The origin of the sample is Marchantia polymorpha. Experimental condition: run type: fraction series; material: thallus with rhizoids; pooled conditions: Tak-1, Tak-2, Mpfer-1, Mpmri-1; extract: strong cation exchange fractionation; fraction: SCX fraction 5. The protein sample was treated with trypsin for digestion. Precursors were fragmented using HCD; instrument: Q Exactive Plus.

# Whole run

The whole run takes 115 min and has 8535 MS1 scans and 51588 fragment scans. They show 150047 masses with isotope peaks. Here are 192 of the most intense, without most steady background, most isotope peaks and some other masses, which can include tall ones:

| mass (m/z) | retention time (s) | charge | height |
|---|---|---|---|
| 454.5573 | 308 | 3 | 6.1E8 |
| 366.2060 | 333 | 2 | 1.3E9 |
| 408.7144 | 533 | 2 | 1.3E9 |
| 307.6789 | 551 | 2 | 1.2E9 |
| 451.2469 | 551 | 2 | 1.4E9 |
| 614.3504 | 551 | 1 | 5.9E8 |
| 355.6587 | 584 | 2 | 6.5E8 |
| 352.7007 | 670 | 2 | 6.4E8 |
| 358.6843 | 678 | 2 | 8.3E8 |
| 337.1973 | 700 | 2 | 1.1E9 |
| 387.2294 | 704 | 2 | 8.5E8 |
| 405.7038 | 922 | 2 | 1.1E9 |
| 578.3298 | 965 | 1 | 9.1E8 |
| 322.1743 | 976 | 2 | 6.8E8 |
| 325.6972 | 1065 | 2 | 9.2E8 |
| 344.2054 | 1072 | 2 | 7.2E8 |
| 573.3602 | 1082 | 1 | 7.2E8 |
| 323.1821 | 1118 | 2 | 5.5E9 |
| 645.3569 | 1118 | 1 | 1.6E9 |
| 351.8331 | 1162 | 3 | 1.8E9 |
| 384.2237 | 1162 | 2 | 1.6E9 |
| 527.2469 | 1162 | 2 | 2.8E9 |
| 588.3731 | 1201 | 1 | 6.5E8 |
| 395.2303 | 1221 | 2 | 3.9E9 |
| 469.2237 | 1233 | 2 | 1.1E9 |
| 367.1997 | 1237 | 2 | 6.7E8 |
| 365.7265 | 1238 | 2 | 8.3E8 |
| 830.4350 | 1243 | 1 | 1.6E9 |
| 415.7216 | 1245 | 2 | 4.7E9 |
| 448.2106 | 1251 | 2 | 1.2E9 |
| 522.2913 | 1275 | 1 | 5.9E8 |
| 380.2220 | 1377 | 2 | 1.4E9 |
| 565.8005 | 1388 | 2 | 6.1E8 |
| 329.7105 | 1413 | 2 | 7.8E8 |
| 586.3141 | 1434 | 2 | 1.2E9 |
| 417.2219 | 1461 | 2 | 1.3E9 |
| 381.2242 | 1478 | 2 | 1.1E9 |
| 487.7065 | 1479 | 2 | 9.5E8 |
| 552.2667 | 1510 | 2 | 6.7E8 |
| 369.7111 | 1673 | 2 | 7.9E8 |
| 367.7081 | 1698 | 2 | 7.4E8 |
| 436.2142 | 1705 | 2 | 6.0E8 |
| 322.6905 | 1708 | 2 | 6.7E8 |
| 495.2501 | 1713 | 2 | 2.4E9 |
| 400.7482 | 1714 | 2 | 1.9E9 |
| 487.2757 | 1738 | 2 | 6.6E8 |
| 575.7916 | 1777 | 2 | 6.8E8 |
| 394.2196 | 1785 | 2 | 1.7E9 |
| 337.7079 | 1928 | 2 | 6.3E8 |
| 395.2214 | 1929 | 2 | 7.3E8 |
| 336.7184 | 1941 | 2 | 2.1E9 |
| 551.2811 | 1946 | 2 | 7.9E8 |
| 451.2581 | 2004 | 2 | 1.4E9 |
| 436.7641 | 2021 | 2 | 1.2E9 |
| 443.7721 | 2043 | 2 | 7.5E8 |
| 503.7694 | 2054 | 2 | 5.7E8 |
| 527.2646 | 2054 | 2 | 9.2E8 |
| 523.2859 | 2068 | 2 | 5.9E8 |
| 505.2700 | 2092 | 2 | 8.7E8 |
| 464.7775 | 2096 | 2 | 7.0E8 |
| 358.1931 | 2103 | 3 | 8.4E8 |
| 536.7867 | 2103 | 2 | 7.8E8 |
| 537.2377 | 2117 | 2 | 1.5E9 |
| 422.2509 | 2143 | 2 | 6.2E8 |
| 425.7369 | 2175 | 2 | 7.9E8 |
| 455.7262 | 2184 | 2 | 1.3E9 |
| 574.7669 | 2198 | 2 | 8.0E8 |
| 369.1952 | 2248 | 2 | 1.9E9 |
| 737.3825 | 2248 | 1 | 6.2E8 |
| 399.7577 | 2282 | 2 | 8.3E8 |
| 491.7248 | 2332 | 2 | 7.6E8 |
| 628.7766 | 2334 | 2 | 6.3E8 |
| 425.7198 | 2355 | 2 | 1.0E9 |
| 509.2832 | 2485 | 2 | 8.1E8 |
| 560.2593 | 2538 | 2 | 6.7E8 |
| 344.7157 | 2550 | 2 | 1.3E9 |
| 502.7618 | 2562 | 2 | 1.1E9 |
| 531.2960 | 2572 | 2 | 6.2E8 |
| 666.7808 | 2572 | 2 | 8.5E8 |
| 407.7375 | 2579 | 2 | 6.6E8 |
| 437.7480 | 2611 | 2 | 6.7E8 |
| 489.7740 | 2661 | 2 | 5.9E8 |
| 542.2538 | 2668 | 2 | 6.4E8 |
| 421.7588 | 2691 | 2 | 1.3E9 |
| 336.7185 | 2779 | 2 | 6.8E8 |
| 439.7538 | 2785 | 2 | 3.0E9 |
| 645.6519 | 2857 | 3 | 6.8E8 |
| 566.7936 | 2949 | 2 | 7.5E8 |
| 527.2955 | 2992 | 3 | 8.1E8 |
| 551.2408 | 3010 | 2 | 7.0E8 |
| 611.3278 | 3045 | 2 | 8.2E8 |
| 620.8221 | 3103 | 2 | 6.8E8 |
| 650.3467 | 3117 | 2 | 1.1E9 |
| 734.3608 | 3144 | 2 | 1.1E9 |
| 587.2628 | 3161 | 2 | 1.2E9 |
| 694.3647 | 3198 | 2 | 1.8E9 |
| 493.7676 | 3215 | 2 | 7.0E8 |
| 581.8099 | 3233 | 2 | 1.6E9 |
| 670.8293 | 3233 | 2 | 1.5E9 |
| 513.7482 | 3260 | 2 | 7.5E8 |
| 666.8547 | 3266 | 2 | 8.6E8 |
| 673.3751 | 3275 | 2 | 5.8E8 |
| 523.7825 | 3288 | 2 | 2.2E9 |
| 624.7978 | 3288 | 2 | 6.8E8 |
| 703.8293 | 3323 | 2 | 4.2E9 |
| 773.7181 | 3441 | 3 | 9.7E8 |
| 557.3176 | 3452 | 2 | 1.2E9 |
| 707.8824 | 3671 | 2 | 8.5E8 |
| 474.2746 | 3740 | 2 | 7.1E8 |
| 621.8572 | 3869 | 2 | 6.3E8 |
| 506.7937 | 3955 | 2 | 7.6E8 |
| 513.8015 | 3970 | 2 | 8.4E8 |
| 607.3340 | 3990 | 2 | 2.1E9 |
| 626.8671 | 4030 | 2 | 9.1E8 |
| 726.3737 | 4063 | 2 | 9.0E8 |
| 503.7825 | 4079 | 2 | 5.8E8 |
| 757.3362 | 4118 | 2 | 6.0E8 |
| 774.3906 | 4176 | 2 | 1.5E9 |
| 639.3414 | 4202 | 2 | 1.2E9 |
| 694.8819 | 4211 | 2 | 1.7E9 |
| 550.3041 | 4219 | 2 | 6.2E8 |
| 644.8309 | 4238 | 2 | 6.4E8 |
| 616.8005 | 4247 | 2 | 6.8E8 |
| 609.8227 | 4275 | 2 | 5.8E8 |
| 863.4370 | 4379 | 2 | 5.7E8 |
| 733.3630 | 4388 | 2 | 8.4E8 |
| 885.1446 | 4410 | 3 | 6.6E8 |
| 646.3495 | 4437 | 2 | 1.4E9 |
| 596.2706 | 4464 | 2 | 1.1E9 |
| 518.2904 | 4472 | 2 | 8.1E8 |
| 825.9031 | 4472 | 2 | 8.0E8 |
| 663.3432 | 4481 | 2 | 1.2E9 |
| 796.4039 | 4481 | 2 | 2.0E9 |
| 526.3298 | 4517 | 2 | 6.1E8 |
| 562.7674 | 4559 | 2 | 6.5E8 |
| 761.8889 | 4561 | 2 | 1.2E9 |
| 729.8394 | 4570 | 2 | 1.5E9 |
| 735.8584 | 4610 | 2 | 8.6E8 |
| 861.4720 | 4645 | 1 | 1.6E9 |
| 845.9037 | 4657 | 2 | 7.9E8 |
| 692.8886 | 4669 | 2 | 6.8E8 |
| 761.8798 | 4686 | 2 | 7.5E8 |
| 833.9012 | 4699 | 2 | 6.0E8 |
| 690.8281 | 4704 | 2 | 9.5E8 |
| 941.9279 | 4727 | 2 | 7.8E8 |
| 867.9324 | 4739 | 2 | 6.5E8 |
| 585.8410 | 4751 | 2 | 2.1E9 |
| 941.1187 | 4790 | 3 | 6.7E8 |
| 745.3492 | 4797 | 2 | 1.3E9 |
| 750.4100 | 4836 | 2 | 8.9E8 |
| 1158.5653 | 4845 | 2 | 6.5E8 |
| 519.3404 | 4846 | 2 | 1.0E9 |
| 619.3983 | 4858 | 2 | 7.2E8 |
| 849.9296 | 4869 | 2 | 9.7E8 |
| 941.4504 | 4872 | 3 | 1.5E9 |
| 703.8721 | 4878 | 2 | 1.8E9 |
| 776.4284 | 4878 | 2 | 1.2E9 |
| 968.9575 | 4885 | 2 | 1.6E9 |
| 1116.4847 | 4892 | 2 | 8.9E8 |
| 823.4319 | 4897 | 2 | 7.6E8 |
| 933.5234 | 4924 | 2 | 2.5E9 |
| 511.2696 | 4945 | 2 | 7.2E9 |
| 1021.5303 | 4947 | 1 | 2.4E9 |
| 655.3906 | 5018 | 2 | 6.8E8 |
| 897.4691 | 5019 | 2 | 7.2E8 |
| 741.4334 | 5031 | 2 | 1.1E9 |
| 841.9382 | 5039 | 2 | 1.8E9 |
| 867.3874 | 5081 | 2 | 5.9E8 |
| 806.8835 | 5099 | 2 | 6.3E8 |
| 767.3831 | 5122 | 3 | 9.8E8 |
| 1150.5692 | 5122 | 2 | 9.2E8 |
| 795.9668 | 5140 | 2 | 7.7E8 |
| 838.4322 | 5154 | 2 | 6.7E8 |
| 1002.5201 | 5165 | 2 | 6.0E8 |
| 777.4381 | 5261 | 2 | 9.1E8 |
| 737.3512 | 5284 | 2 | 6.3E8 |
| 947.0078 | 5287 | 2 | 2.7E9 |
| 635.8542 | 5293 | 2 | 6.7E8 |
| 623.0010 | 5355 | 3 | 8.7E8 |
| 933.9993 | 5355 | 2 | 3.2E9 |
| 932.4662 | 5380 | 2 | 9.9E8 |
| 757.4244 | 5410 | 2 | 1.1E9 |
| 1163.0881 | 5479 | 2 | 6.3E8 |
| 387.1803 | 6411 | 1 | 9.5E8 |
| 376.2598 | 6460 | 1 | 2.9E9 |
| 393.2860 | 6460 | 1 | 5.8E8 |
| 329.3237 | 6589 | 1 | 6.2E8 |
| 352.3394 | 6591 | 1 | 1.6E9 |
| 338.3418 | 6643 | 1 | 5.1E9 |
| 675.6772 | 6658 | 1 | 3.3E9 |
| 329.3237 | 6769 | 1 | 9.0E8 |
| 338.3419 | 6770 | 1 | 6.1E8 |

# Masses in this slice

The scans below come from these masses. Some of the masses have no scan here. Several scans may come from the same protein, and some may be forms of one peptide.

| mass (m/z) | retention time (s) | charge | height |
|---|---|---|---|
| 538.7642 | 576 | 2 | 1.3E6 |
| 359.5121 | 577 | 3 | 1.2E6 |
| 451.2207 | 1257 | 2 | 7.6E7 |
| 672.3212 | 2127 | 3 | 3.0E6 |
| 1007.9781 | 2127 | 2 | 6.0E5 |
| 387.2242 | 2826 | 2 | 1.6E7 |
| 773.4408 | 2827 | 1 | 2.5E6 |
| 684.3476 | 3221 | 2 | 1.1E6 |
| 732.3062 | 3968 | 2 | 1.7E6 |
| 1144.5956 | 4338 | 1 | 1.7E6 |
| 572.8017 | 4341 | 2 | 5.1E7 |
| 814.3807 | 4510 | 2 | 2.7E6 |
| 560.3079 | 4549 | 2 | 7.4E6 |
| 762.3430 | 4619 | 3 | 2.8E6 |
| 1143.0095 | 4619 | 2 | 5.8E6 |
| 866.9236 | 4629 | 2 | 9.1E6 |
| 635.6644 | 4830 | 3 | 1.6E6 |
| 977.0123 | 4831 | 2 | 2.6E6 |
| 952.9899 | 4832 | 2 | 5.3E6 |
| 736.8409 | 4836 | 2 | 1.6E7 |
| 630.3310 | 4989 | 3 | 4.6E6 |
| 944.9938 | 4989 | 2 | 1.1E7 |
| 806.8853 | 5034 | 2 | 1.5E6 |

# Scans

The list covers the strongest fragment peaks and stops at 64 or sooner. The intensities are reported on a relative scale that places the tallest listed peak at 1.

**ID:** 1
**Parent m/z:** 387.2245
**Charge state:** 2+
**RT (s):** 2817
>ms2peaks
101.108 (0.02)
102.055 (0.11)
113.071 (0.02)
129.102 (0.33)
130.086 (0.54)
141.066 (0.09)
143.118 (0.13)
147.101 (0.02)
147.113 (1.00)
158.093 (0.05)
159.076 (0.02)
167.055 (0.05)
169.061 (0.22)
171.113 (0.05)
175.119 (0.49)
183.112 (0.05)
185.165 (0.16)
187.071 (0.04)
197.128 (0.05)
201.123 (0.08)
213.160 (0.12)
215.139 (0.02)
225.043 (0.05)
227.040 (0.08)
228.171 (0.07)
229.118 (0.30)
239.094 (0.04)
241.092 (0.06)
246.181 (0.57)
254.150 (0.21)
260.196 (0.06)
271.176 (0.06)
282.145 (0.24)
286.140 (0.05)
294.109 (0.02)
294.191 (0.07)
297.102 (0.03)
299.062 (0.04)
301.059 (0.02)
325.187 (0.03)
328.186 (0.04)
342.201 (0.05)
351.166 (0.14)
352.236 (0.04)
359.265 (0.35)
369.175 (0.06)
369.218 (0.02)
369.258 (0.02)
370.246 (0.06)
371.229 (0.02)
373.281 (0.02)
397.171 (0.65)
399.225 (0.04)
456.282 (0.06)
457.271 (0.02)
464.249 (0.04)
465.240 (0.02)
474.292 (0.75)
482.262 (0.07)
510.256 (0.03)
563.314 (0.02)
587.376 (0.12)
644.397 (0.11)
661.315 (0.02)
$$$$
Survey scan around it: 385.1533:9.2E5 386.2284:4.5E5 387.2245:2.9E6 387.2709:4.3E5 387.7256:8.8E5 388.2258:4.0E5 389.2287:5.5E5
Peptide candidates:
- EGLDLVK [0.98]
Marked peaks: 101.11 [immonium K], 102.06 [a1], 129.10 [y1-H2O], 130.09 [y1-NH3], 143.12 [int(GL-CO)], 147.11 [y1], 159.08 [a2], 169.06 [b2-H2O], 171.11 [int(GL)], 185.17 [int(LV-CO)], 187.07 [b2], 201.12 [int(LD-CO)], 213.16 [int(LV)], 228.17 [y2-H2O], 229.12 [int(LD)], 246.18 [y2], 282.15 [b3-H2O], 286.14 [int(GLD)], 294.19 [y5(2+)], 328.19 [int(DLV)], 342.20 [int(LDL)], 359.27 [y3], 397.17 [b4-H2O], 399.23 [int(GLDL)], 456.28 [y4-H2O], 474.29 [y4], 510.26 [b5-H2O], 587.38 [y5], 644.40 [y6]

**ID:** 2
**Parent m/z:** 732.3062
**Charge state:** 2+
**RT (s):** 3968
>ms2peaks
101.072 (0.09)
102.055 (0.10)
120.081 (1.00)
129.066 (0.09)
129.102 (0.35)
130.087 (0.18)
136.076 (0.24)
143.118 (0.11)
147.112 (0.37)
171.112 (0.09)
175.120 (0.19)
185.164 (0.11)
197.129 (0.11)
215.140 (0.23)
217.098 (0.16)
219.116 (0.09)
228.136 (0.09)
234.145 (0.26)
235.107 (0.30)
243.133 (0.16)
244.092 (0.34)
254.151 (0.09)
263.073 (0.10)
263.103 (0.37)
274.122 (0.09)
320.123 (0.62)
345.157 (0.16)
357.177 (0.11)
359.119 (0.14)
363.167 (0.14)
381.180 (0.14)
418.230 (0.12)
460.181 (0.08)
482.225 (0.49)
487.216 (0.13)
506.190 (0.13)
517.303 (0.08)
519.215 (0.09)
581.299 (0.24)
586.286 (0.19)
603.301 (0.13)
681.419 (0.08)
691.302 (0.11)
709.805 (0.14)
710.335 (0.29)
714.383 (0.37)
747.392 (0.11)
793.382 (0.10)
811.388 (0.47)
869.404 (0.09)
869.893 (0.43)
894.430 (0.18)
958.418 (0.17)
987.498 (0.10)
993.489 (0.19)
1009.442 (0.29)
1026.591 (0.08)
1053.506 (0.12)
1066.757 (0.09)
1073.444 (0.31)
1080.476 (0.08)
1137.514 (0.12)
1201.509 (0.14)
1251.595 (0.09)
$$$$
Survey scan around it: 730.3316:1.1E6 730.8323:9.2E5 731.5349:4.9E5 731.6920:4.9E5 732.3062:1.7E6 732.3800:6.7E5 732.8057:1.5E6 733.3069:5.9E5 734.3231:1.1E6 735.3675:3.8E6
Peptide candidates:
- FDGADM[Oxidation]TEVTM[Oxidation]SK [0.99]
Marked peaks: 101.07 [int(GA-CO)], 102.06 [immonium E], 120.08 [immonium F], 129.07 [int(GA)], 129.10 [y1-H2O], 130.09 [y1-NH3], 147.11 [y1], 234.15 [y2], 235.11 [a2], 244.09 [int(DGA)], 263.10 [b2], 320.12 [b3], 359.12 [int(DGAD)], 363.17 [y3-H2O], 381.18 [y3], 418.23 [y4-CH4SO], 482.23 [y4], 506.19 [b5], 581.30 [y5], 710.34 [y6], 747.39 [y7-CH4SO], 793.38 [y7-H2O], 811.39 [y7], 958.42 [y8], 1073.44 [y9], 1137.51 [y11-CH4SO], 1201.51 [y11]

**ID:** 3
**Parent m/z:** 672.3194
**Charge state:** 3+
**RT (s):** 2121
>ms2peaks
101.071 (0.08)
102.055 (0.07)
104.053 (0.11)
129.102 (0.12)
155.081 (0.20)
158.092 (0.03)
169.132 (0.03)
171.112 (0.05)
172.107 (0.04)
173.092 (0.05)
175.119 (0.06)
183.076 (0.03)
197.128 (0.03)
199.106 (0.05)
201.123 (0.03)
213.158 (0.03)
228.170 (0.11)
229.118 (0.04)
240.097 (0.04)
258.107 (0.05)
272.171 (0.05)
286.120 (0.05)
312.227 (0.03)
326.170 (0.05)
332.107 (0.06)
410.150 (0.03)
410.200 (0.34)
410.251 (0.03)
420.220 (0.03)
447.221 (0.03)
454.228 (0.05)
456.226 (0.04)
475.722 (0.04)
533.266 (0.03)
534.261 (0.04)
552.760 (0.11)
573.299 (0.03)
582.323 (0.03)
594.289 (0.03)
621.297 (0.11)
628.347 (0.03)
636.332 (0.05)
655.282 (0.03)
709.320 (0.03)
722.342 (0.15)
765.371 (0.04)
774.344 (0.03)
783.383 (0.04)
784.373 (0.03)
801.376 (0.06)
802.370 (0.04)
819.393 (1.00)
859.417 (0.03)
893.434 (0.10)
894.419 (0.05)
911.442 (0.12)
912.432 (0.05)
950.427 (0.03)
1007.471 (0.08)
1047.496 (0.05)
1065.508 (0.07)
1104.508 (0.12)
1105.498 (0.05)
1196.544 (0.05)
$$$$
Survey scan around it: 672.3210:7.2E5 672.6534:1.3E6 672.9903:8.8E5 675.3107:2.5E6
Peptide candidates:
- EAEKPVEQPGMPTSNSASR [0.99]
Marked peaks: 101.07 [immonium Q], 102.06 [a1], 104.05 [immonium M], 155.08 [int(PG)], 158.09 [y1-NH3], 169.13 [int(PV-CO)], 171.11 [int(PT-CO)], 173.09 [a2], 175.12 [y1], 183.08 [b2-H2O], 197.13 [int(PV)], 199.11 [int(PT)], 201.12 [int(VE-CO)], 229.12 [int(VE)], 240.10 [int(EQ-H2O)], 258.11 [int(EQ)], 286.12 [int(PGM)], 326.17 [int(PVE)], 410.20 [y8(2+)], 420.22 [y4], 447.22 [b8-H2O(2+)], 454.23 [int(PVEQ)], 456.23 [b8(2+)], 475.72 [y9(2+)], 533.27 [b10(2+)], 534.26 [y5], 552.76 [y11(2+)], 621.30 [y6], 636.33 [b6-H2O], 722.34 [y7], 765.37 [b7-H2O], 783.38 [b7], 801.38 [y8-H2O], 802.37 [y8-NH3], 819.39 [y8], 893.43 [b8-H2O], 894.42 [b8-NH3], 911.44 [b8], 950.43 [y9], 1007.47 [y10], 1047.50 [b10-H2O], 1065.51 [b10], 1104.51 [y11], 1196.54 [b11]

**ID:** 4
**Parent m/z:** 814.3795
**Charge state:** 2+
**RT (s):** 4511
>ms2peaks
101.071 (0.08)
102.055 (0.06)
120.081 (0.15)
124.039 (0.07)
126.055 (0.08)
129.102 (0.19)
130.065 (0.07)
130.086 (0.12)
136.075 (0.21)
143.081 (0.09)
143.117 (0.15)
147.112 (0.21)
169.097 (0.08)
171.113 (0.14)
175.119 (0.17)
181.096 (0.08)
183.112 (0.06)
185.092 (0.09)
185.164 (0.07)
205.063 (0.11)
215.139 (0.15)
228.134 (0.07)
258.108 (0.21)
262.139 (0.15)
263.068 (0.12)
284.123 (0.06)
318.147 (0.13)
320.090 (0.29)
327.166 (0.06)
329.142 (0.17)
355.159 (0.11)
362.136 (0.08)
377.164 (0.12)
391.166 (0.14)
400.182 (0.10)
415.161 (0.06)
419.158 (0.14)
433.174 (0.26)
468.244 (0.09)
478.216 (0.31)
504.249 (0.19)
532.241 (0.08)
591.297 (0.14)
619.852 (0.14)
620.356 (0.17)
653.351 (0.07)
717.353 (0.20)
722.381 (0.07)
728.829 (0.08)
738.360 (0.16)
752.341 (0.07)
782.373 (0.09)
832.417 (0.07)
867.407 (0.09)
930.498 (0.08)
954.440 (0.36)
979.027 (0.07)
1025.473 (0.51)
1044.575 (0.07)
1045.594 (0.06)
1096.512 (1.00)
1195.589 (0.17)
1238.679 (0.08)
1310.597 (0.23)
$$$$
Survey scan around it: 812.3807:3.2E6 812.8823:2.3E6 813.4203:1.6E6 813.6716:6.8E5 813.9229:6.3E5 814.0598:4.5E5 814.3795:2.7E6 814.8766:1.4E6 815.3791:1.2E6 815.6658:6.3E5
Peptide candidates:
- IGM[Oxidation]DVAASEFLTDDK [0.99]
Marked peaks: 102.06 [immonium E], 120.08 [immonium F], 129.10 [y1-H2O], 130.09 [y1-NH3], 143.08 [int(AA)], 143.12 [a2], 147.11 [y1], 171.11 [b2], 205.06 [int(GM[Oxidation])], 215.14 [int(LT)], 262.14 [y2], 263.07 [int(M[Oxidation]D)], 318.15 [b3], 320.09 [int(GM[Oxidation]D)], 362.14 [int(M[Oxidation]DV)], 377.16 [y3], 415.16 [b4-H2O], 419.16 [int(GM[Oxidation]DV)], 433.17 [b4], 468.24 [b5-CH4SO], 478.22 [y4], 504.25 [a5], 532.24 [b5], 591.30 [y5], 738.36 [y6], 782.37 [precursor-CH4SO(2+)], 867.41 [y7], 954.44 [y8], 1025.47 [y9], 1096.51 [y10], 1195.59 [y11], 1310.60 [y12]

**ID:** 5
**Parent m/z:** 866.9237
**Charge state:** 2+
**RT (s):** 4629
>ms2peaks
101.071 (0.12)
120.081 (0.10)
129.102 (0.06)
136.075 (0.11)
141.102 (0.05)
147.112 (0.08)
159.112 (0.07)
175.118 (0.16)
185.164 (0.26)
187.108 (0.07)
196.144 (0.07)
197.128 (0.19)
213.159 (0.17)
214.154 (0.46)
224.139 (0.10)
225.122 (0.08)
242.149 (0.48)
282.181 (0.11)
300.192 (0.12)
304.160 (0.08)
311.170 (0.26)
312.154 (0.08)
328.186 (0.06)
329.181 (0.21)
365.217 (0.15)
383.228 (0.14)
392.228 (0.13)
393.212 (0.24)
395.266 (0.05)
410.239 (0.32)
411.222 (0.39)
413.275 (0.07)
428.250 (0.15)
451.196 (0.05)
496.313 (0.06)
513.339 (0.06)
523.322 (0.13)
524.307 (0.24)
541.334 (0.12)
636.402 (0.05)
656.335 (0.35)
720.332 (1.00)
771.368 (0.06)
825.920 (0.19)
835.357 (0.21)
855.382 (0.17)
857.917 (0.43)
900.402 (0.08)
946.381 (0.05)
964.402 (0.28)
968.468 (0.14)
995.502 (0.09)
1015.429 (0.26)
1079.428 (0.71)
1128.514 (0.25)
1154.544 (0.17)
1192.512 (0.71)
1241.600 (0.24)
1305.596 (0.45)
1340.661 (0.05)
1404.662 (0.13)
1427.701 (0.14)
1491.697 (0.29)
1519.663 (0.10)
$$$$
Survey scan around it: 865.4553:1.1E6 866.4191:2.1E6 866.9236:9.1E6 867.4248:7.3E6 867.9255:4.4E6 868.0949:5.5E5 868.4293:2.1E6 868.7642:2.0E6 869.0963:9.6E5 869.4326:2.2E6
Peptide candidates:
- QLSVLLDEDPATM[Oxidation]ER [0.99]
Marked peaks: 101.07 [a1], 159.11 [int(SV-CO)], 175.12 [y1], 185.16 [int(VL-CO)], 187.11 [int(SV)], 213.16 [int(VL)], 214.15 [a2], 224.14 [b2-H2O], 225.12 [b2-NH3], 242.15 [b2], 282.18 [int(LSV-H2O)], 300.19 [int(LSV)], 304.16 [y2], 311.17 [b3-H2O], 312.15 [b3-NH3], 329.18 [b3], 410.24 [b4-H2O], 411.22 [b4-NH3], 413.28 [int(LSVL)], 428.25 [b4], 451.20 [y3], 513.34 [a5], 523.32 [b5-H2O], 524.31 [b5-NH3], 541.33 [b5], 636.40 [b6-H2O], 656.34 [y6-CH4SO], 720.33 [y6], 835.36 [y7], 857.92 [precursor-H2O(2+)], 900.40 [y8-CH4SO], 964.40 [y8], 995.50 [b9-H2O], 1015.43 [y9-CH4SO], 1079.43 [y9], 1128.51 [y10-CH4SO], 1192.51 [y10], 1241.60 [y11-CH4SO], 1305.60 [y11], 1340.66 [y12-CH4SO], 1404.66 [y12], 1427.70 [y13-CH4SO], 1491.70 [y13]

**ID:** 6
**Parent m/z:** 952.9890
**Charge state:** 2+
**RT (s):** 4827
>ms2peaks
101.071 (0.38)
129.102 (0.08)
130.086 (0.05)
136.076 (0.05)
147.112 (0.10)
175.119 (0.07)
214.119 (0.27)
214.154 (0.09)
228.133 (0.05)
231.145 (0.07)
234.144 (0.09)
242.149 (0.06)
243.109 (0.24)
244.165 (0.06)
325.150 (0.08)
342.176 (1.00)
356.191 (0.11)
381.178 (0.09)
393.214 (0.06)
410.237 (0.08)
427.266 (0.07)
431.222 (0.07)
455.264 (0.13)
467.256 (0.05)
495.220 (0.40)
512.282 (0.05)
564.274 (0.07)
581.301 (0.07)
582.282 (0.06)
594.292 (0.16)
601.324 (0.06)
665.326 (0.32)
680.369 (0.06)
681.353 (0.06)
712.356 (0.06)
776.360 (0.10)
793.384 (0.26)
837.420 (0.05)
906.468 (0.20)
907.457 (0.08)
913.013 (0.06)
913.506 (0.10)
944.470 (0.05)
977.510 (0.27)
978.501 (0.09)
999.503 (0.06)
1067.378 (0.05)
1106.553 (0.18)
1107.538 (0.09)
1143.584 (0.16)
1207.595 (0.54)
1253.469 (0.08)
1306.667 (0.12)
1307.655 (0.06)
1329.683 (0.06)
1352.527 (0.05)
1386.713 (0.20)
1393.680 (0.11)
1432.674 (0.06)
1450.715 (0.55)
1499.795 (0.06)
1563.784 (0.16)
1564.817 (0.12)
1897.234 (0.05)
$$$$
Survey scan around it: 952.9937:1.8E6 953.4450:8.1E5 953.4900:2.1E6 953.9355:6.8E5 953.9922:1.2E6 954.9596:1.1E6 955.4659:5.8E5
Peptide candidates:
- VNQIGSVTEAIQAVNM[Oxidation]SK [0.99]
Marked peaks: 101.07 [immonium Q], 129.10 [y1-H2O], 130.09 [y1-NH3], 147.11 [y1], 214.12 [b2], 214.15 [int(QI-CO)], 234.14 [y2], 242.15 [int(QI)], 243.11 [int(NQ)], 325.15 [b3-NH3], 342.18 [b3], 356.19 [int(NQI)], 381.18 [y3], 427.27 [a4], 431.22 [y4-CH4SO], 455.26 [b4], 495.22 [y4], 512.28 [b5], 581.30 [b6-H2O], 582.28 [b6-NH3], 594.29 [y5], 601.32 [y6-CH4SO], 665.33 [y6], 680.37 [b7-H2O], 681.35 [b7-NH3], 776.36 [y7-NH3], 793.38 [y7], 837.42 [y16-H2O(2+)], 906.47 [y8], 913.51 [y9-CH4SO], 944.47 [precursor-NH3(2+)], 977.51 [y9], 999.50 [b10], 1106.55 [y10], 1207.60 [y11], 1306.67 [y12], 1386.71 [y14-CH4SO], 1393.68 [y13], 1450.72 [y14], 1499.80 [y15-CH4SO], 1563.78 [y15]

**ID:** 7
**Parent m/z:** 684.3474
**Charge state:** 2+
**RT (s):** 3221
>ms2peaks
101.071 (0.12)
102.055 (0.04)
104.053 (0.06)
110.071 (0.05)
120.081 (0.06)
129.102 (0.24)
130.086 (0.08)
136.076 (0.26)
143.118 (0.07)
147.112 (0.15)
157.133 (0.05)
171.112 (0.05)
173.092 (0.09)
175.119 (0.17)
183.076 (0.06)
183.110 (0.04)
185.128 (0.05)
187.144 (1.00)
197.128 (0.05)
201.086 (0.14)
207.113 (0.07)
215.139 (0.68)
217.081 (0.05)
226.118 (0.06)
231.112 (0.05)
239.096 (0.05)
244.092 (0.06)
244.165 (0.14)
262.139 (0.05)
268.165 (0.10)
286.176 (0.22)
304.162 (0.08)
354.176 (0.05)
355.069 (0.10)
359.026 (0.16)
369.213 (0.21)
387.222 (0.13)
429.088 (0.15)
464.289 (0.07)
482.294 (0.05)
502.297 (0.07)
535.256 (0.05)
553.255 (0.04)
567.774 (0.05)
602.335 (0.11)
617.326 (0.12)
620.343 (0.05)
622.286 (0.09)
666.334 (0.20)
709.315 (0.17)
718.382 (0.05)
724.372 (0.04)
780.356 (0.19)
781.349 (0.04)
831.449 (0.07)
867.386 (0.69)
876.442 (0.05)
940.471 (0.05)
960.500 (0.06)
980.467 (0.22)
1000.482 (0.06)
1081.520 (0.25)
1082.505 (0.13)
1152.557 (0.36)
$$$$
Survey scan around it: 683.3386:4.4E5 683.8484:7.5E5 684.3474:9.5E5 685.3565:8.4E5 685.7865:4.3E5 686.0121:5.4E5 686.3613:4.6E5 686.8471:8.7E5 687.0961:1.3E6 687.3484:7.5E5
Peptide candidates:
- TLATISASSC[Carbamidomethyl]IDK as its M+1 isotope [0.99]
Marked peaks: 129.10 [y1-H2O], 130.09 [y1-NH3], 147.11 [y1], 157.13 [int(LA-CO)], 173.09 [int(AT)], 185.13 [int(LA)], 187.14 [a2], 197.13 [b2-H2O], 215.14 [b2], 262.14 [y2], 268.17 [b3-H2O], 286.18 [b3], 369.21 [b4-H2O], 387.22 [b4], 482.29 [b5-H2O], 535.26 [y4], 567.77 [y11-H2O(2+)], 622.29 [y5], 709.32 [y6], 780.36 [y7], 867.39 [y8], 980.47 [y9], 1081.52 [y10], 1152.56 [y11]

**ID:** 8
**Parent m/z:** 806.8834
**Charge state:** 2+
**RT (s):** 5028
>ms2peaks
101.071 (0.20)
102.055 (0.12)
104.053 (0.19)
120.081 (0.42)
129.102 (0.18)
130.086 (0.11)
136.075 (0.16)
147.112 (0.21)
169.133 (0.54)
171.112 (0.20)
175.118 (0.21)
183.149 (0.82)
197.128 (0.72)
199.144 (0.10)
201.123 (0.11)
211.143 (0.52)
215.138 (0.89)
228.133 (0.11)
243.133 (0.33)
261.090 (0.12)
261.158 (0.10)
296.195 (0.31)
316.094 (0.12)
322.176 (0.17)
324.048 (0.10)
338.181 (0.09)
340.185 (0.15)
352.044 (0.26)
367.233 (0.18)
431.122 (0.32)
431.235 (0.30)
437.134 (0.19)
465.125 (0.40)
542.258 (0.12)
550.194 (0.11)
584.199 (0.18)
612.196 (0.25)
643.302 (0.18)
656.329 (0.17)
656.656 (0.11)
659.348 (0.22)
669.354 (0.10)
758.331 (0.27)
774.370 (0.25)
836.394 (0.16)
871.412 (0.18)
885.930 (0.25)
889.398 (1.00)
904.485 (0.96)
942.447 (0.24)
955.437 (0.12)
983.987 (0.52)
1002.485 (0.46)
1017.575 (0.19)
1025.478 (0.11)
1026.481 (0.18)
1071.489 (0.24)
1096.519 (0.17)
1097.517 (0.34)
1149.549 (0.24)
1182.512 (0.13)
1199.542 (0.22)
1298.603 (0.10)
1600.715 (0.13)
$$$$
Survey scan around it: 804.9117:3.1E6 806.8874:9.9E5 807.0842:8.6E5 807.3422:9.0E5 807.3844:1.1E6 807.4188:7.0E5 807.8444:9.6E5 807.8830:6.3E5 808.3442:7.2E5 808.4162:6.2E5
Peptide candidates:
- IGMDVAASEFLTDDK as its M+1 isotope [0.65]
- EGM[Oxidation]DFLPLQVEYR [0.05]
Marked peaks for the leading candidate: 102.06 [immonium E], 104.05 [immonium M], 120.08 [immonium F], 129.10 [y1-H2O], 130.09 [y1-NH3], 147.11 [y1], 171.11 [b2], 1025.48 [y9], 1026.48 [y9 isotope], 1096.52 [y10], 1097.52 [y10 isotope]

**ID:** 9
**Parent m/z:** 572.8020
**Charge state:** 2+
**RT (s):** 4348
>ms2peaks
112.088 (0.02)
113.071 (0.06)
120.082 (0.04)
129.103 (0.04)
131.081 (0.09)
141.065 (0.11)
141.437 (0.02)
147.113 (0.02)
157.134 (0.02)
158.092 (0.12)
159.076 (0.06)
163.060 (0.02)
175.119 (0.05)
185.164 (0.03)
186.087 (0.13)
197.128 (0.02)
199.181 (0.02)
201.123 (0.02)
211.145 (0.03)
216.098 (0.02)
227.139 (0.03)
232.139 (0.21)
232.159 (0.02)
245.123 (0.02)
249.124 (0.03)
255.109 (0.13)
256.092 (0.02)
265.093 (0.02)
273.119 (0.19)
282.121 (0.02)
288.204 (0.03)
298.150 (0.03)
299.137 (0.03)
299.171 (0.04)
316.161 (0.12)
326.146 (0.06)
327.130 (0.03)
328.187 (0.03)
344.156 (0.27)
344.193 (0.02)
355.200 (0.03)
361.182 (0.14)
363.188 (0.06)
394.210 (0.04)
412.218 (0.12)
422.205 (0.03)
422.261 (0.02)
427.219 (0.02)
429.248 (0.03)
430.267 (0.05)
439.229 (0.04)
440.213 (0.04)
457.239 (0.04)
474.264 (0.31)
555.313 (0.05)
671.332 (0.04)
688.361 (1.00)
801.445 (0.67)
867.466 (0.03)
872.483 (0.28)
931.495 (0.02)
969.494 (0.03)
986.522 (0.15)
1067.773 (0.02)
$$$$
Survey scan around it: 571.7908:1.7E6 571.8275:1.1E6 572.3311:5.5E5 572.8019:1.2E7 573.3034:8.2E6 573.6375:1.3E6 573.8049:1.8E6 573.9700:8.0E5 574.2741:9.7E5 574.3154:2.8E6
Peptide candidates:
- GTNALDVLEGR [0.99]
Marked peaks: 112.09 [immonium R-NH3], 131.08 [a2], 141.07 [b2-H2O], 158.09 [y1-NH3], 159.08 [b2], 175.12 [y1], 186.09 [int(NA)], 216.10 [int(TN)], 232.14 [y2], 245.12 [a3], 255.11 [b3-H2O], 256.09 [b3-NH3], 273.12 [b3], 299.17 [int(NAL)], 316.16 [a4], 326.15 [b4-H2O], 327.13 [b4-NH3], 328.19 [int(LDV)], 344.16 [b4], 361.18 [y3], 439.23 [b5-H2O], 440.21 [b5-NH3], 457.24 [b5], 474.26 [y4], 671.33 [b7], 688.36 [y6], 801.45 [y7], 872.48 [y8], 969.49 [y9-NH3], 986.52 [y9]

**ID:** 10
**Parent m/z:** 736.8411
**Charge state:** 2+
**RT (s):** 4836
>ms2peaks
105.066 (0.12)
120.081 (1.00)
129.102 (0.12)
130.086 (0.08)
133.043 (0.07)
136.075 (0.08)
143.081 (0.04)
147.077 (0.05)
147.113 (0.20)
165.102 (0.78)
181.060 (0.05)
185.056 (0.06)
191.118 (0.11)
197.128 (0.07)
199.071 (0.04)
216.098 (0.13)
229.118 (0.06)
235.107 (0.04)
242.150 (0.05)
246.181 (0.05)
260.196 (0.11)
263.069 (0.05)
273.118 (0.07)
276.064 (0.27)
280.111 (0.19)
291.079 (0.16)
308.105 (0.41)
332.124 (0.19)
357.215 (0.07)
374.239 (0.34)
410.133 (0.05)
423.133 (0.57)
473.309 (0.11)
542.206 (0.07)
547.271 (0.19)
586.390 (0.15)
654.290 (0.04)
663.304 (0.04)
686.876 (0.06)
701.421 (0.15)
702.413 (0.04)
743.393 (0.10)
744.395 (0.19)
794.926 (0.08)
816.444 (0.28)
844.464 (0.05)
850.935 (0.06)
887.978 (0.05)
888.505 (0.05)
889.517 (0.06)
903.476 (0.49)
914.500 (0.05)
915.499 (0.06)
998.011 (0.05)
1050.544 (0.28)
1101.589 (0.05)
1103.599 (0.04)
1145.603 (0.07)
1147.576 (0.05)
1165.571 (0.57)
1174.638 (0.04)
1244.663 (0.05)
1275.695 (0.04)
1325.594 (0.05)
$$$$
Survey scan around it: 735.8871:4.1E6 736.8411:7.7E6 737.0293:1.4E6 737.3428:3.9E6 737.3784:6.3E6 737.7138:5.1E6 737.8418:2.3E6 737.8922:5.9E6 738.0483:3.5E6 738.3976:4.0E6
Peptide candidates:
- FC[Carbamidomethyl]DFSN[Deamidated]DLVNLK [0.99]
Marked peaks: 120.08 [immonium F], 129.10 [y1-H2O], 130.09 [y1-NH3], 133.04 [immonium C(cam)], 147.11 [y1], 229.12 [int(DL)], 235.11 [int(FS)], 260.20 [y2], 276.06 [int(C[Carbamidomethyl]D)], 280.11 [a2], 308.11 [b2], 357.22 [y3-NH3], 374.24 [y3], 423.13 [b3], 473.31 [y4], 586.39 [y5], 663.30 [y11(2+)], 701.42 [y6], 816.44 [y7], 903.48 [y8], 1050.54 [y9], 1165.57 [y10], 1325.59 [y11]

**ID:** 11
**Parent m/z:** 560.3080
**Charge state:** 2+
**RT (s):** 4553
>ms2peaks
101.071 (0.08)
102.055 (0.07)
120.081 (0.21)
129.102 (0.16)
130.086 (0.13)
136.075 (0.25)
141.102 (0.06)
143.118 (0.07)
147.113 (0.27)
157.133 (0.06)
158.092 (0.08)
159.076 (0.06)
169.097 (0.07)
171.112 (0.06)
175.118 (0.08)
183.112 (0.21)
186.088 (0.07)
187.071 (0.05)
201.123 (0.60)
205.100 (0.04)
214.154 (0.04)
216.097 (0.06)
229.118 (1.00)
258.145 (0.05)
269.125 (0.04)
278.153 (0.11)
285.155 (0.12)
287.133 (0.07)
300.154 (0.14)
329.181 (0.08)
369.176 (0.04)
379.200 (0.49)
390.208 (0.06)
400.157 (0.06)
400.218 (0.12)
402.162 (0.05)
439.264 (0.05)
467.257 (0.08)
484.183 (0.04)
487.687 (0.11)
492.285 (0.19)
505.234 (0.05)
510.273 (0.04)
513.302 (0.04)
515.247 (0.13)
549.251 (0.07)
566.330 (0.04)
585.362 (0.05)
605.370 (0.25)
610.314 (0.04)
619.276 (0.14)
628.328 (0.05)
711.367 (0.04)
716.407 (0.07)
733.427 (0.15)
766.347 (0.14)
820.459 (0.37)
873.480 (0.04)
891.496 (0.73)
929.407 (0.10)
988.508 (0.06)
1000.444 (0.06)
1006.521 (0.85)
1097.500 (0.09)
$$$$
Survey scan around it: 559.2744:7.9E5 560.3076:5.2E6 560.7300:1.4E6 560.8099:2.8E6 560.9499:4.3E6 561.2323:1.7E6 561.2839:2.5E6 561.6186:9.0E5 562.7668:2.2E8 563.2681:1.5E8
Peptide candidates:
- IDASQLITMK [0.99]
Marked peaks: 101.07 [immonium Q], 129.10 [y1-H2O], 130.09 [y1-NH3], 147.11 [y1], 159.08 [int(AS)], 187.07 [int(DA)], 201.12 [a2], 216.10 [int(SQ)], 229.12 [b2], 269.13 [int(ASQ-H2O)], 278.15 [y2], 287.13 [int(ASQ)], 300.15 [b3], 329.18 [int(SQL)], 369.18 [b4-H2O], 379.20 [y3], 400.22 [int(ASQL)], 402.16 [int(DASQ)], 492.29 [y4], 515.25 [b5], 605.37 [y5], 610.31 [b6-H2O], 628.33 [b6], 716.41 [y6-NH3], 733.43 [y6], 820.46 [y7], 873.48 [y8-H2O], 891.50 [y8], 988.51 [y9-H2O], 1006.52 [y9]

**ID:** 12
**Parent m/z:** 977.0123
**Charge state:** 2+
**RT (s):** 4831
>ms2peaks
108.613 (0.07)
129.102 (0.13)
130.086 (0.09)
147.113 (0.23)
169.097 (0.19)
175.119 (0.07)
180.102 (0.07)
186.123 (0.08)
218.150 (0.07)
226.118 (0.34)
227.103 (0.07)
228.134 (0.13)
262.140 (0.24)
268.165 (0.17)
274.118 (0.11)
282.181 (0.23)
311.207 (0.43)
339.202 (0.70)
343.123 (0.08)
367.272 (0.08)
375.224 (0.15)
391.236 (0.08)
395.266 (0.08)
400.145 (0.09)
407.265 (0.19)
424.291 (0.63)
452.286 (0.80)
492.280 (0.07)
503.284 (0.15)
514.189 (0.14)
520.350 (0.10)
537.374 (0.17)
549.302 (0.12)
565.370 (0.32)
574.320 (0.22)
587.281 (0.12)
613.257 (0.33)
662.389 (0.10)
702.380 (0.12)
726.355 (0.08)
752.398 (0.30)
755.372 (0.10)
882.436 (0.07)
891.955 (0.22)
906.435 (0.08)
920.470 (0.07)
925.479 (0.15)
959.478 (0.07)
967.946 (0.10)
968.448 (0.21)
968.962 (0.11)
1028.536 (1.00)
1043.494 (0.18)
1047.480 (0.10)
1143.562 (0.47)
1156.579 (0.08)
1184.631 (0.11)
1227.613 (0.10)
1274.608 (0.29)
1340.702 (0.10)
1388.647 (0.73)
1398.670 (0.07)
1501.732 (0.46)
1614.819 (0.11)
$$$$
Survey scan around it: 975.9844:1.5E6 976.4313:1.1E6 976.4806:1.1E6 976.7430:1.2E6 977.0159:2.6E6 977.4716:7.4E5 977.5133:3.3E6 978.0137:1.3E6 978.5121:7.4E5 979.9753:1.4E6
Peptide candidates:
- IGPALINMDPTQQAQIDK [0.99]
Marked peaks: 129.10 [y1-H2O], 130.09 [y1-NH3], 147.11 [y1], 169.10 [int(PA)], 226.12 [int(GPA)], 228.13 [int(IN)], 262.14 [y2], 268.17 [b3], 282.18 [int(PAL)], 311.21 [a4], 339.20 [b4], 375.22 [y3], 395.27 [int(PALI)], 424.29 [a5], 452.29 [b5], 503.28 [y4], 537.37 [a6], 565.37 [b6], 574.32 [y5], 662.39 [b7-NH3], 702.38 [y6], 891.96 [y16(2+)], 920.47 [y17(2+)], 925.48 [b9], 1028.54 [y9], 1143.56 [y10], 1274.61 [y11], 1388.65 [y12], 1501.73 [y13], 1614.82 [y14]

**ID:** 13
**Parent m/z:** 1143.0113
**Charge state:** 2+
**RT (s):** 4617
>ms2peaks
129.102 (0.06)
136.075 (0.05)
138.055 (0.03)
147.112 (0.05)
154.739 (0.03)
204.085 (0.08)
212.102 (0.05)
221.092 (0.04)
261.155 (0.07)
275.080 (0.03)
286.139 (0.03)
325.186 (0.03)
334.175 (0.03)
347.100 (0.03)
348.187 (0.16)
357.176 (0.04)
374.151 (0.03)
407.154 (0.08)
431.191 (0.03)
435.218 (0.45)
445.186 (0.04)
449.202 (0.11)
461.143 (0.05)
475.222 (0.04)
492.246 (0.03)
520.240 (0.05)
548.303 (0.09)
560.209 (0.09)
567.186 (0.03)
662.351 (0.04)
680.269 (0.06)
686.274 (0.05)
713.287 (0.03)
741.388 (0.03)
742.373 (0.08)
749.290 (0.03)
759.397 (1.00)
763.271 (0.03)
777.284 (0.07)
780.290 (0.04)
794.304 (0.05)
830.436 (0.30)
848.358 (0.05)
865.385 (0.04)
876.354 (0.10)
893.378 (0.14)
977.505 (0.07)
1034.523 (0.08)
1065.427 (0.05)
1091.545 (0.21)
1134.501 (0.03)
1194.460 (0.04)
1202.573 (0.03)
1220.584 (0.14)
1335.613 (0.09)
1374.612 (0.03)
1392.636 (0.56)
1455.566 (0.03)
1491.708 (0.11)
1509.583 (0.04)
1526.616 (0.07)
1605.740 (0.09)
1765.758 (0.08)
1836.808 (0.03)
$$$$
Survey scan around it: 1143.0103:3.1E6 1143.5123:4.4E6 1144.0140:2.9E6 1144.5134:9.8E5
Peptide candidates:
- YGIDAC[Carbamidomethyl]NVGDEGGFAPNISSNK [0.99]
Marked peaks: 129.10 [y1-H2O], 136.08 [immonium Y], 147.11 [y1], 212.10 [int(PN)], 221.09 [b2], 261.16 [y2], 275.08 [int(C[Carbamidomethyl]N)], 286.14 [int(GID)], 325.19 [int(PNI)], 334.18 [b3], 347.10 [int(DAC[Carbamidomethyl])], 348.19 [y3], 357.18 [int(GIDA)], 374.15 [int(C[Carbamidomethyl]NV)], 431.19 [b4-H2O], 435.22 [y4], 445.19 [int(AC[Carbamidomethyl]NV)], 449.20 [b4], 461.14 [int(DAC[Carbamidomethyl]N)], 492.25 [a5], 520.24 [b5], 548.30 [y5], 662.35 [y6], 680.27 [b6], 741.39 [y7-H2O], 742.37 [y7-NH3], 759.40 [y7], 777.28 [b7-NH3], 794.30 [b7], 830.44 [y8], 865.39 [a8], 876.35 [b8-NH3], 893.38 [b8], 977.51 [y9], 1034.52 [y10], 1065.43 [b10], 1091.55 [y11], 1134.50 [precursor-NH3(2+)], 1194.46 [b11], 1202.57 [y12-H2O], 1220.58 [y12], 1335.61 [y13], 1374.61 [y14-H2O], 1392.64 [y14], 1491.71 [y15], 1509.58 [b15-NH3], 1526.62 [b15], 1605.74 [y16], 1836.81 [y18]

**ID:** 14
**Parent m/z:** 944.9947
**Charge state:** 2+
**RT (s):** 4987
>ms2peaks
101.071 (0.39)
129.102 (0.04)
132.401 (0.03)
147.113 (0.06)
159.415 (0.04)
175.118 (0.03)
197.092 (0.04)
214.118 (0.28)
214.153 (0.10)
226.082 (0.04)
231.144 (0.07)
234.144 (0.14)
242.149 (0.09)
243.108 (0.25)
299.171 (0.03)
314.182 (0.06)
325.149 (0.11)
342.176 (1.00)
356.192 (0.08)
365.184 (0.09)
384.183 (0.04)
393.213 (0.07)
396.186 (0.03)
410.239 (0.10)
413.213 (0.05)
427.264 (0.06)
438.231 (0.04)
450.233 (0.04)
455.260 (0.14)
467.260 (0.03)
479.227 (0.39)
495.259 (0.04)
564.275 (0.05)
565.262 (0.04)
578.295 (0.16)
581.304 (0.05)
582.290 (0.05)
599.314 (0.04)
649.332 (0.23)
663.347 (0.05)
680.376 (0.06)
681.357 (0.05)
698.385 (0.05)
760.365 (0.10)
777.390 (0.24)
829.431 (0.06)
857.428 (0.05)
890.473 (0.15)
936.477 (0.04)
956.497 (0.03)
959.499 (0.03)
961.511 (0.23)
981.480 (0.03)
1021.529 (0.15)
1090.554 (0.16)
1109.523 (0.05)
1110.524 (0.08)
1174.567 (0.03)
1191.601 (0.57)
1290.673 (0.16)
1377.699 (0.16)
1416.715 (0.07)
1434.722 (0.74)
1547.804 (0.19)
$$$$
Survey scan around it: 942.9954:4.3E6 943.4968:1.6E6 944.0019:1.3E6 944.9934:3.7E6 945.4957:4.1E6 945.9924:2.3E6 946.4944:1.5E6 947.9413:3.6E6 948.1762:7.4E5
Against scan 6, the neutral mass is about 15.99 Da lighter. Recurring here: scan 6's b2, b3, b4, y1 and y2. Shifted by that mass: scan 6's y3 to 365.18, y4 to 479.23, y5 to 578.30, y6 to 649.33, y7 to 777.39.
Peptide candidates:
- VNQIGSVTEAIQAVNMSK [0.99]
Marked peaks: 101.07 [immonium Q], 129.10 [y1-H2O], 147.11 [y1], 197.09 [b2-NH3], 214.12 [b2], 214.15 [int(QI-CO)], 234.14 [y2], 242.15 [int(QI)], 243.11 [int(NQ)], 299.17 [int(QIG)], 314.18 [a3], 325.15 [b3-NH3], 342.18 [b3], 356.19 [int(NQI)], 365.18 [y3], 413.21 [int(NQIG)], 427.26 [a4], 438.23 [b4-NH3], 455.26 [b4], 479.23 [y4], 495.26 [b5-NH3], 578.30 [y5], 581.30 [b6-H2O], 582.29 [b6-NH3], 599.31 [b6], 649.33 [y6], 680.38 [b7-H2O], 681.36 [b7-NH3], 698.39 [b7], 760.37 [y7-NH3], 777.39 [y7], 829.43 [y16-H2O(2+)], 890.47 [y8], 936.48 [precursor-NH3(2+)], 961.51 [y9], 1090.55 [y10], 1174.57 [y11-NH3], 1191.60 [y11], 1290.67 [y12], 1377.70 [y13], 1416.72 [y14-H2O], 1434.72 [y14], 1547.80 [y15]

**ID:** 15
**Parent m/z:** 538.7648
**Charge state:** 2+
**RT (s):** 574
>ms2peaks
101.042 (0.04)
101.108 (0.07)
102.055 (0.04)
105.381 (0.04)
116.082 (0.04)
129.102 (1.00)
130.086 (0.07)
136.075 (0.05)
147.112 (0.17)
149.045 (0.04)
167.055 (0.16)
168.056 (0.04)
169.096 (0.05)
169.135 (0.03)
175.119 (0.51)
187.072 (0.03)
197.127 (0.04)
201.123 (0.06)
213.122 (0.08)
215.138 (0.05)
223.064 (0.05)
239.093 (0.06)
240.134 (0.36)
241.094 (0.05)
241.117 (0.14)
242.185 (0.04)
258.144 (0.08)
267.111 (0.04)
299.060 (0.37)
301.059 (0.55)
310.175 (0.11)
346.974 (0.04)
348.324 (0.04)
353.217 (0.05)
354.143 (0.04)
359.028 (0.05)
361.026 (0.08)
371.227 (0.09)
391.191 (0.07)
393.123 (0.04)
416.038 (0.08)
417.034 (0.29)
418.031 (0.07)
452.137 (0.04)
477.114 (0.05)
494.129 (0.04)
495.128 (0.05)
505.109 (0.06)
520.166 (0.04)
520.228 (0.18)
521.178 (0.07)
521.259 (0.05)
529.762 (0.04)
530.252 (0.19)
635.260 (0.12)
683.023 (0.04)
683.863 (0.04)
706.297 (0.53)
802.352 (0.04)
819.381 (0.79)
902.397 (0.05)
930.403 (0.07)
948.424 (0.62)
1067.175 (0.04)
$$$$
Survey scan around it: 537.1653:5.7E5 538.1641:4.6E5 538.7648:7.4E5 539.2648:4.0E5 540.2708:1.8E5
Peptide candidates:
- KEIADETDR [0.99]
Marked peaks: 101.11 [a1], 102.06 [immonium E], 175.12 [y1], 187.07 [int(AD)], 213.12 [b4-NH3(2+)], 240.13 [b2-H2O], 241.12 [b2-NH3], 258.14 [b2], 353.22 [b3-H2O], 371.23 [b3], 391.19 [y3], 520.23 [y4], 529.76 [precursor-H2O(2+)], 530.25 [precursor-NH3(2+)], 635.26 [y5], 706.30 [y6], 802.35 [y7-NH3], 819.38 [y7], 902.40 [b8], 930.40 [y8-H2O], 948.42 [y8]

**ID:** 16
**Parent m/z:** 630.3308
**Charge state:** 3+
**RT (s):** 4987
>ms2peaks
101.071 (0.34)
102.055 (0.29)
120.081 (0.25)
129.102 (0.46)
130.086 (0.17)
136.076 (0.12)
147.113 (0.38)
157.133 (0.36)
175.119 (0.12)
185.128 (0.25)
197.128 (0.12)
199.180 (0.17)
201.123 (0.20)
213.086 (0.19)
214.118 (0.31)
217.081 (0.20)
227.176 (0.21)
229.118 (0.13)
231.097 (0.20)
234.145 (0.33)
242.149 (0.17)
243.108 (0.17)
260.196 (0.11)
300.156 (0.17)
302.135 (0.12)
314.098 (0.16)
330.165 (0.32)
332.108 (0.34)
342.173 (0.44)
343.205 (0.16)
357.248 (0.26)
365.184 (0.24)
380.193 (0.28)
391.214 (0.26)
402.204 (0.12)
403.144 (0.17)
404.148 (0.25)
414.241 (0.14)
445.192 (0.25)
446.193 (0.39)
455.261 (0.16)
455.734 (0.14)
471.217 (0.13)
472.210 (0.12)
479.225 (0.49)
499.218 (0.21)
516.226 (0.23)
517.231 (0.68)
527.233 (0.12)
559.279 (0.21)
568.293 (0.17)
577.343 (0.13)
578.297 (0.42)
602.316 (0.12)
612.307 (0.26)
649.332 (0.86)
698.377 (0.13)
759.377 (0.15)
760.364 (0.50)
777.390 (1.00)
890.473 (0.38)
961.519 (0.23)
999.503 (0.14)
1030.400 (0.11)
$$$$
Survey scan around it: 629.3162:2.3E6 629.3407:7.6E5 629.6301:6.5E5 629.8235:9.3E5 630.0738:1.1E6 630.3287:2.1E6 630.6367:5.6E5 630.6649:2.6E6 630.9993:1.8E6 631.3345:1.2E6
The same neutral mass as scan 14, at another charge and at about the same time. Recurring here: scan 14's y2, y3, y4, y5, y6, y7, y8 and y9.
Peptide candidates:
- VNQIGSVTEAIQAVNMSK [0.99]
Marked peaks: 101.07 [immonium Q], 102.06 [immonium E], 129.10 [y1-H2O], 130.09 [y1-NH3], 147.11 [y1], 157.13 [int(AI-CO)], 185.13 [int(AI)], 201.12 [int(VT)], 213.09 [int(TE-H2O)], 214.12 [b2], 231.10 [int(TE)], 234.15 [y2], 242.15 [int(QI)], 243.11 [int(NQ)], 302.14 [int(TEA)], 330.17 [int(VTE)], 342.17 [b3], 365.18 [y3], 380.19 [y7-H2O(2+)], 455.26 [b4], 479.23 [y4], 578.30 [y5], 649.33 [y6], 698.38 [b7], 759.38 [y7-H2O], 760.36 [y7-NH3], 777.39 [y7], 890.47 [y8], 961.52 [y9], 999.50 [b10]

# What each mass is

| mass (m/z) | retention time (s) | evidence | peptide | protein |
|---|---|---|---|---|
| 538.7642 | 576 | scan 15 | KEIADETDR | Dynamin-type G domain-containing protein (A0A176VES3) |
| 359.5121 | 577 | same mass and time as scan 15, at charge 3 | KEIADETDR | Dynamin-type G domain-containing protein (A0A176VES3) |
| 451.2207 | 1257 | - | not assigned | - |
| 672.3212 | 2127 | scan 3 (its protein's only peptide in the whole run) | EAEKPVEQPGMPTSNSASR | Parafibromin (A0A176VBX5) (rests on one peptide) |
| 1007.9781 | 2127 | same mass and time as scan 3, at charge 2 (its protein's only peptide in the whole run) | EAEKPVEQPGMPTSNSASR | Parafibromin (A0A176VBX5) (rests on one peptide) |
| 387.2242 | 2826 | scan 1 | EGLDLVK | phosphopyruvate hydratase (A0AAF6BVR8) |
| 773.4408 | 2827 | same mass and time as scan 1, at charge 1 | EGLDLVK | phosphopyruvate hydratase (A0AAF6BVR8) |
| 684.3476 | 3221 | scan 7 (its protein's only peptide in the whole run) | TLATISASSC[Carbamidomethyl]IDK as its M+1 isotope | Peptidase A1 domain-containing protein (A0AAF6B3Q7) (rests on one peptide) |
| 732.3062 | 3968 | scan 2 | FDGADM[Oxidation]TEVTM[Oxidation]SK | Dynamin-type G domain-containing protein (A0A176VES3) |
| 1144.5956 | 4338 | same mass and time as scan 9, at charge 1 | GTNALDVLEGR | Dynamin-type G domain-containing protein (A0A176VES3) |
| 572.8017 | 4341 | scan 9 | GTNALDVLEGR | Dynamin-type G domain-containing protein (A0A176VES3) |
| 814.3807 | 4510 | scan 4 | IGM[Oxidation]DVAASEFLTDDK | phosphopyruvate hydratase (A0AAF6BVR8) |
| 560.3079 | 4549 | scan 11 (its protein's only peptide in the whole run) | IDASQLITMK | Large ribosomal subunit protein uL15/eL18 domain-containing protein (A0A176WFP4) (rests on one peptide) |
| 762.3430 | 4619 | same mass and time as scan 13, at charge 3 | YGIDAC[Carbamidomethyl]NVGDEGGFAPNISSNK | phosphopyruvate hydratase (A0AAF6BVR8) |
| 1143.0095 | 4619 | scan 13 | YGIDAC[Carbamidomethyl]NVGDEGGFAPNISSNK | phosphopyruvate hydratase (A0AAF6BVR8) |
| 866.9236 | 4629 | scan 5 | QLSVLLDEDPATM[Oxidation]ER | Dynamin-type G domain-containing protein (A0A176VES3) |
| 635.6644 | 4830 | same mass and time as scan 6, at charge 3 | VNQIGSVTEAIQAVNM[Oxidation]SK | phosphopyruvate hydratase (A0AAF6BVR8) |
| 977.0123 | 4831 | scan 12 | IGPALINMDPTQQAQIDK | phosphopyruvate hydratase (A0AAF6BVR8) |
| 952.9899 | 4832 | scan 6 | VNQIGSVTEAIQAVNM[Oxidation]SK | phosphopyruvate hydratase (A0AAF6BVR8) |
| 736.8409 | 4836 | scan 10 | FC[Carbamidomethyl]DFSN[Deamidated]DLVNLK | Dynamin-type G domain-containing protein (A0A176VES3) |
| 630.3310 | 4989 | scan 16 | VNQIGSVTEAIQAVNMSK | phosphopyruvate hydratase (A0AAF6BVR8) |
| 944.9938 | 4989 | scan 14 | VNQIGSVTEAIQAVNMSK | phosphopyruvate hydratase (A0AAF6BVR8) |
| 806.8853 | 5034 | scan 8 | IGMDVAASEFLTDDK as its M+1 isotope (uncertain) | phosphopyruvate hydratase (A0AAF6BVR8), if the peptide is right |

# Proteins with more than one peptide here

- Scans 1, 4, 6, 12, 13, 14 and 16: 5 peptides of phosphopyruvate hydratase (Mp_7g03450, A0AAF6BVR8). These scans cover residues 117-134, 242-270, 284-298 and 388-405 of its 493 residues. Scan 8 may belong here too.
- Scans 2, 5, 9, 10 and 15: 5 peptides of Dynamin-type G domain-containing protein (AXG93_3426s1280, A0A176VES3). These scans cover residues 104-112, 218-228, 570-584, 868-879 and 893-905 of its 1064 residues.